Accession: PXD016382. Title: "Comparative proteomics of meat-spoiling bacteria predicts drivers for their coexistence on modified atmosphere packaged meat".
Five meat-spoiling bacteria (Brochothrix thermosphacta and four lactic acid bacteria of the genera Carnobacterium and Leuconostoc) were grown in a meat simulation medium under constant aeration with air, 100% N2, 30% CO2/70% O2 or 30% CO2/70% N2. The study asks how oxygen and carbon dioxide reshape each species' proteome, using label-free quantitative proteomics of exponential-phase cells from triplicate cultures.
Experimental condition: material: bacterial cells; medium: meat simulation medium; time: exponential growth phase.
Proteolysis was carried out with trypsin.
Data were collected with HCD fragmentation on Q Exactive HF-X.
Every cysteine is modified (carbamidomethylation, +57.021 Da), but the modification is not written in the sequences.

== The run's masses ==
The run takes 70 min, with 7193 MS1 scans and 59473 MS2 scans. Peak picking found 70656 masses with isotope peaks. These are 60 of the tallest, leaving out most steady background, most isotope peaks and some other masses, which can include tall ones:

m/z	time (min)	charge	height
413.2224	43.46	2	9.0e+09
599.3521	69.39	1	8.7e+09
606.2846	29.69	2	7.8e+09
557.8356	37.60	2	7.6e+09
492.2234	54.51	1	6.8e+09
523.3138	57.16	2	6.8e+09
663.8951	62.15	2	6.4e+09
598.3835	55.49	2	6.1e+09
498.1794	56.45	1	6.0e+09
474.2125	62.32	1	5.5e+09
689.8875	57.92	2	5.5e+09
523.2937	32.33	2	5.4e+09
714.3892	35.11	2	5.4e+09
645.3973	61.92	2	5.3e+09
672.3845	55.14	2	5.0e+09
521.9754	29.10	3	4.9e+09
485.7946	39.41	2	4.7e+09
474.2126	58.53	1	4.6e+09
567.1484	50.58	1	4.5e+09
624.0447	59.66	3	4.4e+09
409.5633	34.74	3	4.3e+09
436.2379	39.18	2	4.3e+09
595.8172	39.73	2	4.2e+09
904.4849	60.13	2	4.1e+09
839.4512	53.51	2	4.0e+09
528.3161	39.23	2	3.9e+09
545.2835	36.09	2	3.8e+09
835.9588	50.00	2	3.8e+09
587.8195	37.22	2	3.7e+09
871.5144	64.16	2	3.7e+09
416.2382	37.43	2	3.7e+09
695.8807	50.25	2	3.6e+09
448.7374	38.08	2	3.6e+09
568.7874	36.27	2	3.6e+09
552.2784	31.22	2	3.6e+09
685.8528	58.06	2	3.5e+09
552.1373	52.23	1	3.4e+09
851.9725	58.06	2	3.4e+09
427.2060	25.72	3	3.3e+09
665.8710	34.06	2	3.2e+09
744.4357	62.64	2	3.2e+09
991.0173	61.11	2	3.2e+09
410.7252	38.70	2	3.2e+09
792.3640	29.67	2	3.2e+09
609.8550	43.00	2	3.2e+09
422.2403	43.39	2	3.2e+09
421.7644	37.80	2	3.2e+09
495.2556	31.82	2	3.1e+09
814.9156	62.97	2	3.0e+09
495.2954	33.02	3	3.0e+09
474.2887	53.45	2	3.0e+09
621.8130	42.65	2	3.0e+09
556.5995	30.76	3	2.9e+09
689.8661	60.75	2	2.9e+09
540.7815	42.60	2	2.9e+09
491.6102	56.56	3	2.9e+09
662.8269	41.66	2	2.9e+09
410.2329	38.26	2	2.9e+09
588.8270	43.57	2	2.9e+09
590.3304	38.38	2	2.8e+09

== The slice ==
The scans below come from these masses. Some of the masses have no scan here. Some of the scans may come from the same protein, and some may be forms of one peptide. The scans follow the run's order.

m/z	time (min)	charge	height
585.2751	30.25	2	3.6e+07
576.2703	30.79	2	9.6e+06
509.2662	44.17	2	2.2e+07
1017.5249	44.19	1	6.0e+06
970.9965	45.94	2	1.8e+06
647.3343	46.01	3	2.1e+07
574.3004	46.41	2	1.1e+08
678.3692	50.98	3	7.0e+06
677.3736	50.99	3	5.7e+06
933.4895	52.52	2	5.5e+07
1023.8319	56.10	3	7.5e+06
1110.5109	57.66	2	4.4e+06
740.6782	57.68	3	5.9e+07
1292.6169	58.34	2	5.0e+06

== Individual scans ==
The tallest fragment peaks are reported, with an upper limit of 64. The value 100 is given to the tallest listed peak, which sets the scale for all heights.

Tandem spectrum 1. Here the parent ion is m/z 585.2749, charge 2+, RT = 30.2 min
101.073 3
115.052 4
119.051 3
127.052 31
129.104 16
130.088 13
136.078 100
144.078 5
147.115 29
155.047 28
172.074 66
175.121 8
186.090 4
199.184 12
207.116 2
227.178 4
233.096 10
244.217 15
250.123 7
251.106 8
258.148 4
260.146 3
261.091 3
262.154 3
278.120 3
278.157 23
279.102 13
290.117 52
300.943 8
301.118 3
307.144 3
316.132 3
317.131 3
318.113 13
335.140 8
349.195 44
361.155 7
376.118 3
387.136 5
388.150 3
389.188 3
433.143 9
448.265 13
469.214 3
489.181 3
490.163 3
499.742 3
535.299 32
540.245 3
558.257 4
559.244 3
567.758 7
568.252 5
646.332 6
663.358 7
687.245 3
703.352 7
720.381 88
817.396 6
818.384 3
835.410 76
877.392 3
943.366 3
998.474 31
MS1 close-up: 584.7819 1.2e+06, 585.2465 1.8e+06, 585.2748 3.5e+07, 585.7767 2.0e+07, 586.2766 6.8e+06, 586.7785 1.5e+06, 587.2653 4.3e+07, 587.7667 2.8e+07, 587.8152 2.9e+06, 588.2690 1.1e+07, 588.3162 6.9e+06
Call: GNYN(deam)GQSVAMK, probability 99%
Fragment assignments:
136.078	imm. Y
720.381	y(7)+
835.410	y(8)+
172.074	b(2)+
349.195	y(3)+
535.299	y(5)+
998.474	y(9)+
147.115	y(1)+
155.047	b(2)-NH3+
278.157	y(2)+
129.104	y(1)-H2O+
448.265	y(4)+
130.088	y(1)-NH3+
318.113	b(3)-NH3+
279.102	int. YN(deam)
433.143	b(4)-NH3+
335.140	b(3)+
251.106	int. YN(deam)-CO
663.358	y(6)+
703.352	y(7)-NH3+
250.123	int. NY-CO
817.396	y(8)-H2O+
646.332	y(6)-NH3+
144.078	a(2)+
186.090	int. GQ
258.148	int. SVA
490.163	b(5)-NH3+
818.384	y(8)-NH3+
388.150	int. N(deam)GQS
499.742	y(9)++
317.131	b(3)-H2O+
489.181	b(5)-H2O+
278.120	int. NY
301.118	int. N(deam)GQ
307.144	a(3)+
101.073	imm. Q
260.146	y(2)-H2O+
389.188	int. SVAM

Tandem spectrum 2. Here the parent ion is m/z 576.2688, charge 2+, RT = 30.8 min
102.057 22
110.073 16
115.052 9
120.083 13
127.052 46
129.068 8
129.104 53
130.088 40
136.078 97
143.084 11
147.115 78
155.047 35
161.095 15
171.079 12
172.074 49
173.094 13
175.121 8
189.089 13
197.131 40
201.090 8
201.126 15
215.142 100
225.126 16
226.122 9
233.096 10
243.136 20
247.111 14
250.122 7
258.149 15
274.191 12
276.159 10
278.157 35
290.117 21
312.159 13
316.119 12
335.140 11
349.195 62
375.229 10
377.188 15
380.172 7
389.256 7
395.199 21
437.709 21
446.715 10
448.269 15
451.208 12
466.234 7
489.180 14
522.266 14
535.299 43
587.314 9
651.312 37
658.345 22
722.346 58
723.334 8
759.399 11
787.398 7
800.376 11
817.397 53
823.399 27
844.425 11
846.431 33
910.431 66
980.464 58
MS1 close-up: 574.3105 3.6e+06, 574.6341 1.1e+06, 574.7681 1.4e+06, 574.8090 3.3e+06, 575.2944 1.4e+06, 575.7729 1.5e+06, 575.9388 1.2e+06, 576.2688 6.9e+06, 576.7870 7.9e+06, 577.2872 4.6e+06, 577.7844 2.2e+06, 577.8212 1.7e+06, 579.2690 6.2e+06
Call: GNYN(-nh3)GQSVAMK, probability 45% / GNYNGQ(-nh3)SVAMK, probability 25%
The doubt is over which residue is modified.
Fragment assignments, taking the likeliest candidate:
136.078	imm. Y
147.115	y(1)+
349.195	y(3)+
980.464	y(9)+
817.397	y(8)+
129.104	y(1)-H2O+
172.074	b(2)+
535.299	y(5)+
130.088	y(1)-NH3+
155.047	b(2)-NH3+
278.157	y(2)+
448.269	y(4)+
258.149	int. SVA
489.180	b(5)+
800.376	y(8)-NH3+
335.140	b(3)+

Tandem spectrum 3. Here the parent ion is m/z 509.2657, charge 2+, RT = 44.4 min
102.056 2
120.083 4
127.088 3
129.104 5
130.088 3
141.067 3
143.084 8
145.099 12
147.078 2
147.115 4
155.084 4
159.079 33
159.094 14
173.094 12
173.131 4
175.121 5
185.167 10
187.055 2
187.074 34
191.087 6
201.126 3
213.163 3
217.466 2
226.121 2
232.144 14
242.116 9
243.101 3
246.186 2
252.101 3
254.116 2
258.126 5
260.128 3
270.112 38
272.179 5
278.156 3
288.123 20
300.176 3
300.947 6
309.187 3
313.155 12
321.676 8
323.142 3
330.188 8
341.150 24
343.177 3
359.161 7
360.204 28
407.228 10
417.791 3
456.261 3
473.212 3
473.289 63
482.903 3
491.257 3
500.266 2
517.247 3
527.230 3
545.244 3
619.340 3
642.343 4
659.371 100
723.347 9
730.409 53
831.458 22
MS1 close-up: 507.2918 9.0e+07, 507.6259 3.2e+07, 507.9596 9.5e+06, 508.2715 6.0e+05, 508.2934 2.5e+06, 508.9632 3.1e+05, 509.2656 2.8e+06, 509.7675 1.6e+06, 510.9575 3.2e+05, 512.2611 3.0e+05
Call: DATAWLQGR, probability 99%
Fragment assignments:
659.371	y(5)+
473.289	y(4)+
730.409	y(6)+
270.112	b(3)-H2O+
187.074	b(2)+
159.079	a(2)+
360.204	y(3)+
341.150	b(4)-H2O+
831.458	y(7)+
288.123	b(3)+
159.094	imm. W
232.144	y(2)+
173.094	int. AT
145.099	int. AT-CO
407.228	y(7)-H2O++
321.676	y(5)-NH3++
330.188	y(5)++
359.161	b(4)+
175.121	y(1)+
258.126	int. AW
272.179	int. WL-CO
155.084	int. AT-H2O
642.343	y(5)-NH3+
343.177	y(3)-NH3+
527.230	b(5)-H2O+
545.244	b(5)+
260.128	a(3)+
456.261	y(4)-NH3+
300.176	int. WL
517.247	a(5)+
500.266	p-H2O++

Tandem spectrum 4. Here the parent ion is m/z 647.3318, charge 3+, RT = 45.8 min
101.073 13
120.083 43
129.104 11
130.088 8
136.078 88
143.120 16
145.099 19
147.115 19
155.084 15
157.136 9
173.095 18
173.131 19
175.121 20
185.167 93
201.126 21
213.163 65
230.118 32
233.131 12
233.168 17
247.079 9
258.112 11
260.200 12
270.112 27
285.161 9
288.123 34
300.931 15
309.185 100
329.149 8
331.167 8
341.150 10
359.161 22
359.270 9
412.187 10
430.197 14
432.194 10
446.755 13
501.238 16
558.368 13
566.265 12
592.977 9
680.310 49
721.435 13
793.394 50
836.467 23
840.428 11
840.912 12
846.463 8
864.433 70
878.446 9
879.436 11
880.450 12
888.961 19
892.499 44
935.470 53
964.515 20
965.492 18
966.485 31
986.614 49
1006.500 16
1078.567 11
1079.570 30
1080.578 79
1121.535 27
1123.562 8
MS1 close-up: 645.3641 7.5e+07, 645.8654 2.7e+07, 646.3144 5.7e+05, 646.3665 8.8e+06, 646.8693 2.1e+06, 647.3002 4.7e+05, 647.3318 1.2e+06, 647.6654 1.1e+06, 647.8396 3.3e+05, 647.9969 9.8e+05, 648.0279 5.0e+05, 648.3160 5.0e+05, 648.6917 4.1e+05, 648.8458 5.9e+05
Call: YPSYHQSLQDYAQVIK, probability 99%
Fragment assignments:
136.078	imm. Y
836.467	y(7)+
964.515	y(8)+
147.115	y(1)+
888.961	y(15)++
101.073	imm. Q
558.368	y(5)+
721.435	y(6)+
260.200	y(2)+
233.131	a(2)+
880.450	y(15)-NH3++
840.428	y(14)++
129.104	y(1)-H2O+
432.194	b(7)++
592.977	y(15)+++
359.270	y(3)+
130.088	y(1)-NH3+

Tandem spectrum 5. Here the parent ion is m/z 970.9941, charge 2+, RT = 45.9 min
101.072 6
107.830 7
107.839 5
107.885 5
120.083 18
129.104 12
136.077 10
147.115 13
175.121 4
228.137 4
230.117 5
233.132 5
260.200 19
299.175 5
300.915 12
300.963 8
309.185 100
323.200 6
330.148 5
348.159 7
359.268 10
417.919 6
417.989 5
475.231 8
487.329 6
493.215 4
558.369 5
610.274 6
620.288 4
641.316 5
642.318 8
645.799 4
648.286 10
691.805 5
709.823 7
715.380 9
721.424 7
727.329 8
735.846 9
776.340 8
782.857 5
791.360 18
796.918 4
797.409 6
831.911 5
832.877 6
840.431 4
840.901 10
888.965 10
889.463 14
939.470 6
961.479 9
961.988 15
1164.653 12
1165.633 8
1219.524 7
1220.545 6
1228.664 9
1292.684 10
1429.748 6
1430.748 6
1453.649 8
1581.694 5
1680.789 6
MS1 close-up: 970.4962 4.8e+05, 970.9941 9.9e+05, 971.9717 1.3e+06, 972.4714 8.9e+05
Call: YPSYHQSLQDYAQVIK isolated at M+1, probability 99%
Fragment assignments:
260.200	y(2)+
791.360	b(13)++
961.988	p-NH3++
889.463	y(15)++ isotope
147.115	y(1)+
1164.653	y(10)+
129.104	y(1)-H2O+
136.077	imm. Y
888.965	y(15)++
648.286	b(5)+
359.268	y(3)+
840.901	b(14)++
1292.684	y(11)+
961.479	p-H2O++
715.380	y(12)++
727.329	b(12)++
1453.649	b(12)+
776.340	b(6)+
721.424	y(6)+
348.159	b(3)+
1219.524	b(10)+
1430.748	y(12)+ isotope
101.072	imm. Q
1429.748	y(12)+
487.329	y(4)+
610.274	b(10)++
1680.789	b(14)+
691.805	b(11)++
1581.694	b(13)+
299.175	int. AQV
330.148	b(3)-H2O+
831.911	y(14)-NH3++
233.132	a(2)+
558.369	y(5)+
782.857	b(13)-NH3++
840.431	y(14)++
228.137	int. QV
493.215	b(4)-H2O+
796.918	y(13)++
620.288	a(5)+

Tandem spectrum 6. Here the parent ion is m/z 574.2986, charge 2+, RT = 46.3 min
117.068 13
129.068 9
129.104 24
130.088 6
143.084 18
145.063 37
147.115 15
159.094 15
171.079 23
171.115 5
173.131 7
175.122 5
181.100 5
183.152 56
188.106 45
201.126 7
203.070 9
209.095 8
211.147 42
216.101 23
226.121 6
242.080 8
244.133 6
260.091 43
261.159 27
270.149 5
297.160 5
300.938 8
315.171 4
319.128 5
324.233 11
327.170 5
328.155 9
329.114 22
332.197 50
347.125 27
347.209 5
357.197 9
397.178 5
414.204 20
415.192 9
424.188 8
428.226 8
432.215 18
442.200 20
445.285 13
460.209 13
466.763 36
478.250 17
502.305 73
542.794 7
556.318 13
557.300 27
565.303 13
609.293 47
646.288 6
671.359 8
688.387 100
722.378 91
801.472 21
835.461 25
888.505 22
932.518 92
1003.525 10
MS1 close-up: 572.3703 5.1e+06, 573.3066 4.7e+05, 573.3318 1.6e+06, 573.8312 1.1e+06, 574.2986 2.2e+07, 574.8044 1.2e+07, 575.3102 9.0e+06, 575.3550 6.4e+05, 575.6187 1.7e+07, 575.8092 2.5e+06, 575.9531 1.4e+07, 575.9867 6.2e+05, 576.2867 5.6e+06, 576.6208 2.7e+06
Call: SGDSLWGIANK, probability 99%
Fragment assignments:
688.387	y(6)+
502.305	y(5)+
332.197	y(3)+
260.091	b(3)+
145.063	b(2)+
347.125	b(4)+
261.159	y(2)+
129.104	y(1)-H2O+
888.505	y(8)+
329.114	b(4)-H2O+
801.472	y(7)+
442.200	b(5)-H2O+
432.215	a(5)+
159.094	imm. W
147.115	y(1)+
460.209	b(5)+
445.285	y(4)+
117.068	a(2)+
1003.525	y(9)+
357.197	int. LWG
203.070	int. DS
671.359	y(6)-NH3+
242.080	b(3)-H2O+
201.126	int. SL
173.131	int. SL-CO
646.288	b(6)+
244.133	y(2)-NH3+
130.088	y(1)-NH3+
171.115	int. GI
319.128	a(4)+
315.171	y(3)-NH3+

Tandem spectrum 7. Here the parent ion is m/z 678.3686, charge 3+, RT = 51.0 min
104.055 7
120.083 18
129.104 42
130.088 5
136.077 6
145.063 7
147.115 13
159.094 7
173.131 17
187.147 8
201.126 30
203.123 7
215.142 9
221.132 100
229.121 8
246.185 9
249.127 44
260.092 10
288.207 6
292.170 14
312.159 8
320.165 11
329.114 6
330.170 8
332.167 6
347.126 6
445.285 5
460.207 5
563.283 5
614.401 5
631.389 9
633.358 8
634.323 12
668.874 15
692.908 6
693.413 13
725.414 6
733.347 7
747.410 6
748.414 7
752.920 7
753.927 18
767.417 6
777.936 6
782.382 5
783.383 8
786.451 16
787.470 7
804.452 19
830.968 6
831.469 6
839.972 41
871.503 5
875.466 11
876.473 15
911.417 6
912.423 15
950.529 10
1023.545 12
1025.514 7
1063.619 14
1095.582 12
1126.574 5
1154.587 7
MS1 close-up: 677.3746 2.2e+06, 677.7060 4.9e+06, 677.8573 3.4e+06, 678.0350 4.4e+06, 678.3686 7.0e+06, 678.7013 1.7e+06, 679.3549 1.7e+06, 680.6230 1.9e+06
Call: SGDSLWGIANKN(deam)GVSVANLK isolated at M+2, probability 75% / SGDSLWGIAN(deam)KNGVSVANLK isolated at M+2, probability 10%
Fragment assignments, taking the likeliest candidate:
129.104	y(1)-H2O+
786.451	y(15)++
693.413	y(14)++
147.115	y(1)+
260.092	b(3)+
631.389	y(6)+
145.063	b(2)+
787.470	y(8)+
159.094	imm. W
329.114	b(4)-H2O+
777.936	y(15)-NH3++
347.126	b(4)+
460.207	b(5)+
130.088	y(1)-NH3+
445.285	y(4)+

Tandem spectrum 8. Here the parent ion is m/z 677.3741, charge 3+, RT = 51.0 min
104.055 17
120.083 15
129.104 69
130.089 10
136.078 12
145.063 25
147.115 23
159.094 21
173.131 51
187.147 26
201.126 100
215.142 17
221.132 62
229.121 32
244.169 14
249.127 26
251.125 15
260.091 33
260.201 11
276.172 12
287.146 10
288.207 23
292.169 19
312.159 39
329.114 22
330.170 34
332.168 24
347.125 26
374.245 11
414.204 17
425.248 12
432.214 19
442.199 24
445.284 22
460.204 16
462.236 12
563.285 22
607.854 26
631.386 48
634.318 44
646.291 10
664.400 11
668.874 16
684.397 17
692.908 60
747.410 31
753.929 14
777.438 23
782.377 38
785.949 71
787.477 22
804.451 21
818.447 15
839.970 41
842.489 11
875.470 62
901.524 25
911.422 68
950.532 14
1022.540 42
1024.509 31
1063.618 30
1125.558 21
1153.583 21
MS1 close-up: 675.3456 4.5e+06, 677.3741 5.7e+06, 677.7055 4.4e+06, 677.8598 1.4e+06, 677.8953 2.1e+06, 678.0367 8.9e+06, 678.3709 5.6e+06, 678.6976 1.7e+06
Against scan 6, the neutral mass is about 882.52 Da heavier. The peaks in common include that scan's b(2)+, b(3)+, b(4)+, b(6)+ and y(1)+.
Call: SGDSLWGIANKNGVSVANLK, probability 90%
Fragment assignments:
785.949	y(15)++
129.104	y(1)-H2O+
692.908	y(14)++
631.386	y(6)+
260.091	b(3)+
607.854	y(12)++
347.125	b(4)+
901.524	y(9)+
145.063	b(2)+
442.199	b(5)-H2O+
147.115	y(1)+
777.438	y(15)-NH3++
787.477	y(8)+
329.114	b(4)-H2O+
445.284	y(4)+
159.094	imm. W
684.397	y(14)-NH3++
374.245	y(3)+
664.400	y(13)++
842.489	y(16)++
260.201	y(2)+
646.291	b(6)+
130.089	y(1)-NH3+
Another precursor seems to contribute: DLTIESYEDLR, 2+, precursor 677.34. Ions: b(2)+ 229.121, y(2)+ 288.207, b(3)+ 330.170, y(6)+ 782.377, y(7)+ 911.422, y(8)+ 1024.509, y(9)+ 1125.558

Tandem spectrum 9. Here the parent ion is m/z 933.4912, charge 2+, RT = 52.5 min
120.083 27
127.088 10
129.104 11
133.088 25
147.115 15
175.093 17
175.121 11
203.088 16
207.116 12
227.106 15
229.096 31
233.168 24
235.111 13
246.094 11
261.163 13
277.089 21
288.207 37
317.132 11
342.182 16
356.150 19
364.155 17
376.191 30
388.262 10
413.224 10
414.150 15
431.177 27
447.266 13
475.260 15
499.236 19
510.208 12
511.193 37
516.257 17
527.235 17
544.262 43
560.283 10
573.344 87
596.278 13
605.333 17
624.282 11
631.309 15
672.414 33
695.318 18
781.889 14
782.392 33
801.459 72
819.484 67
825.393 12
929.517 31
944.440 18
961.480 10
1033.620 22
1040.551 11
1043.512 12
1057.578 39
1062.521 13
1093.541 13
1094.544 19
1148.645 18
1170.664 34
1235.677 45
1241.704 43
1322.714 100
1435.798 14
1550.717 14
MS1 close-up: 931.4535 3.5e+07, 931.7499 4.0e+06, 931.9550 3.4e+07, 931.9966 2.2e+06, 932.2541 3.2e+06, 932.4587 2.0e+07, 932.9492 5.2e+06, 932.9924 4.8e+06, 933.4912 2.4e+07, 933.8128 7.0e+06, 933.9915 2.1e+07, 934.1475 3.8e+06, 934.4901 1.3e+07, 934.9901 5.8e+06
Call: AMNNLSSDTIFVGQQLK, probability 99%
Fragment assignments:
1322.714	y(12)+
573.344	y(5)+
819.484	y(7)+
1235.677	y(11)+
544.262	b(5)+
672.414	y(6)+
431.177	b(4)+
120.083	imm. F
1033.620	y(9)+
1148.645	y(10)+
527.235	b(5)-NH3+
175.093	a(2)+
203.088	b(2)+
342.182	int. NNL
414.150	b(4)-NH3+
147.115	y(1)+
1435.798	y(13)+
129.104	y(1)-H2O+
317.132	b(3)+
388.262	y(3)+

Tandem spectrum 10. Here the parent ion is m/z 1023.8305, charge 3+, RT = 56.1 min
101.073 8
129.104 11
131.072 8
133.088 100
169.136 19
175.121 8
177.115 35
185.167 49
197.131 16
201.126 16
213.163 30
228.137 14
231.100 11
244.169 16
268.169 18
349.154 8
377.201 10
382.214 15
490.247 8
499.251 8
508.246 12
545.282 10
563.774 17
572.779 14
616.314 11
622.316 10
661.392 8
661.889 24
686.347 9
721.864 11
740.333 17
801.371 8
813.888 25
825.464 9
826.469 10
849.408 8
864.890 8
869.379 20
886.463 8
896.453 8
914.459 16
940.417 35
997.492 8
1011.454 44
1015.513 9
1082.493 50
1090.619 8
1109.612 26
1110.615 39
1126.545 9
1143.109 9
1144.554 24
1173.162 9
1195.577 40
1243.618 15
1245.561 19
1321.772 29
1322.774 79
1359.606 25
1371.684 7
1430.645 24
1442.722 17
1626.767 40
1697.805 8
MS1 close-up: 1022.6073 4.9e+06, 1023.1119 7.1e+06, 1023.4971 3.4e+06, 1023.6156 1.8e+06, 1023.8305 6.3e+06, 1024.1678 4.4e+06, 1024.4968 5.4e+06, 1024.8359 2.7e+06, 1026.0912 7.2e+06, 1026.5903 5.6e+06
Call: EEVKEADITEVQAPVANYAAAETMMMAR isolated at M+1, probability 99%
Fragment assignments:
1082.493	y(10)+
1011.454	y(9)+
1626.767	y(15)+
940.417	y(8)+
1359.606	y(12)+
813.888	y(15)++
1144.554	b(10)+
1430.645	y(13)+
869.379	y(7)+
1245.561	y(11)+
169.136	int. PV-CO
268.169	int. APV
740.333	y(6)+
1442.722	b(13)+
563.774	b(10)-H2O++
197.131	int. PV
914.459	b(8)+
1243.618	b(11)+
382.214	int. PVAN
572.779	b(10)++
228.137	int. VQ
508.246	y(4)+
721.864	b(13)++
231.100	a(2)+
616.314	int. PVANYA
622.316	b(11)++
545.282	int. PVANY
377.201	y(3)+
1015.513	b(9)+
1126.545	b(10)-H2O+
686.347	b(6)+
896.453	b(8)-H2O+
1697.805	y(16)+
175.121	y(1)+
886.463	a(8)+
997.492	b(9)-H2O+
849.408	y(16)++
499.251	b(9)-H2O++
349.154	int. ANY
801.371	b(7)+
101.073	imm. Q
1371.684	b(12)+

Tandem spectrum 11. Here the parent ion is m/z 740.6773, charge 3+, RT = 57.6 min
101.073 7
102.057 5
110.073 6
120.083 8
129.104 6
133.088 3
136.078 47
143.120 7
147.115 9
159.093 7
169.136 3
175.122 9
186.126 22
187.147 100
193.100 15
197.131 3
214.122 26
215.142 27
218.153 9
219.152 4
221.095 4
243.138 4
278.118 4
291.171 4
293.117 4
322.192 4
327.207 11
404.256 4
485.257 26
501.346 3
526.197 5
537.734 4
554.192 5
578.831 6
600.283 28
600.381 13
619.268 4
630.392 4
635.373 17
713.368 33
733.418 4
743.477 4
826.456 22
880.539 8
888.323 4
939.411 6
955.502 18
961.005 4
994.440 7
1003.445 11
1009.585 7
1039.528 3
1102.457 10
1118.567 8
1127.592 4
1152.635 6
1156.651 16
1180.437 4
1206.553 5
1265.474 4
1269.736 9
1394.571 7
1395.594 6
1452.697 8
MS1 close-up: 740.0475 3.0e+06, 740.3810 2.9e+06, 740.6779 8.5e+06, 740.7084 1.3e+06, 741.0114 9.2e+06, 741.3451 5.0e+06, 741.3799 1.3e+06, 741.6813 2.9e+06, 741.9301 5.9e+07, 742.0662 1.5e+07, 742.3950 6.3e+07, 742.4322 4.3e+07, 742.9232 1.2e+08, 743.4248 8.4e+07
Call: TLEDDGHGNYYEIIDYFR, probability 99%
Fragment assignments:
187.147	a(2)+
136.078	imm. Y
713.368	y(5)+
600.283	y(4)+
215.142	b(2)+
485.257	y(3)+
826.456	y(6)+
955.502	y(7)+
1003.445	y(16)++
1102.457	b(10)+
175.122	y(1)+
1452.697	y(11)+
1118.567	y(8)+
120.083	imm. F
1394.571	b(12)+
994.440	y(16)-H2O++
110.073	imm. H
102.057	imm. E
278.118	int. NY
293.117	int. YE
322.192	y(2)+
243.138	int. LE
197.131	b(2)-H2O+

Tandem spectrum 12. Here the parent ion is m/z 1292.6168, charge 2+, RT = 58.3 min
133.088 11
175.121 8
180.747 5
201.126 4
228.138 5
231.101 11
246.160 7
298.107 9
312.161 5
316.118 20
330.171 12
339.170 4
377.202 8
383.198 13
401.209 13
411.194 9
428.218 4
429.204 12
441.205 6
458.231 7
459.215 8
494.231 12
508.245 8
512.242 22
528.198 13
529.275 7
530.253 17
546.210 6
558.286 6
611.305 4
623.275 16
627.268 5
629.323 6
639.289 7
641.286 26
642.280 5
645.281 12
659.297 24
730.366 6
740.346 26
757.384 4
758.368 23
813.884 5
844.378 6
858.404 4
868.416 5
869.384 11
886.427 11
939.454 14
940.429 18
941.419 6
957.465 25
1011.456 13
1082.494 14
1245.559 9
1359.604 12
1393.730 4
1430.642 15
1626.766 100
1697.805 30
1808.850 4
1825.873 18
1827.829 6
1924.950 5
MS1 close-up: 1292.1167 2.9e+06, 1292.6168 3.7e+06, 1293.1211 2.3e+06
Call: EADITEVQAPVANYAAAETMMMAR isolated at M+1, probability 99%
Fragment assignments:
1626.766	y(15)+
1697.805	y(16)+
641.286	b(6)-H2O+
957.465	b(9)+
659.297	b(6)+
758.368	b(7)+
512.242	b(5)-H2O+
316.118	b(3)+
1825.873	y(17)+
530.253	b(5)+
1430.642	y(13)+
939.454	b(9)-H2O+
1082.494	y(10)+
401.209	a(4)+
1011.456	y(9)+
1359.604	y(12)+
330.171	int. DIT
429.204	b(4)+
869.384	y(7)+
231.101	int. TE
886.427	b(8)+
298.107	b(3)-H2O+
1245.559	y(11)+
411.194	b(4)-H2O+
459.215	int. DITE
508.245	y(4)+
175.121	y(1)+
377.202	y(3)+
458.231	int. TEVQ
639.289	y(5)+
246.160	y(2)+
228.138	int. VQ
312.161	int. DIT-H2O
868.416	b(8)-H2O+
1924.950	y(18)+
813.884	y(15)++
1808.850	y(17)-NH3+
428.218	int. EVQA

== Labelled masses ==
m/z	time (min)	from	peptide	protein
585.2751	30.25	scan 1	GNYN(deam)GQSVAMK	Peptidoglycan hydrolase (A0AAW8RCK6)
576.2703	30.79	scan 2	GNYN(-nh3)GQSVAMK (only a guess)	Peptidoglycan hydrolase (A0AAW8RCK6), if the peptide is right
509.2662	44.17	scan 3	DATAWLQGR	Peptidoglycan hydrolase (A0AAW8RCK6)
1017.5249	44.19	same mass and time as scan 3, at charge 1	DATAWLQGR	Peptidoglycan hydrolase (A0AAW8RCK6)
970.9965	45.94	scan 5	YPSYHQSLQDYAQVIK isolated at M+1	Peptidoglycan hydrolase (A0AAW8RCK6)
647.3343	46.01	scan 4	YPSYHQSLQDYAQVIK	Peptidoglycan hydrolase (A0AAW8RCK6)
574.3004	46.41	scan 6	SGDSLWGIANK	Peptidoglycan hydrolase (A0AAW8RCK6)
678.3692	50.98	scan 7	SGDSLWGIANKN(deam)GVSVANLK isolated at M+2 (uncertain)	Peptidoglycan hydrolase (A0AAW8RCK6)
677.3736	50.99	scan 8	SGDSLWGIANKNGVSVANLK	Peptidoglycan hydrolase (A0AAW8RCK6)
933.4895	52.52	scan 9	AMNNLSSDTIFVGQQLK	Peptidoglycan hydrolase (A0AAW8RCK6)
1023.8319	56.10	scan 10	EEVKEADITEVQAPVANYAAAETMMMAR isolated at M+1	Peptidoglycan hydrolase (A0AAW8RCK6)
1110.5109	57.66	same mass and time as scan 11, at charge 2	TLEDDGHGNYYEIIDYFR	Peptidoglycan hydrolase (A0AAW8RCK6)
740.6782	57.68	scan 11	TLEDDGHGNYYEIIDYFR	Peptidoglycan hydrolase (A0AAW8RCK6)
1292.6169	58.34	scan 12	EADITEVQAPVANYAAAETMMMAR isolated at M+1	Peptidoglycan hydrolase (A0AAW8RCK6)

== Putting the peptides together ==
- Scans 1, 3, 4, 5, 6, 7, 8, 9, 10, 11 and 12: 9 peptides of Peptidoglycan hydrolase (MX635_13425, A0AAW8RCK6). These scans cover residues 139-166, 223-251, 253-268, 291-299, 386-402 and 435-454 of its 746 residues. Scan 2 may belong here too.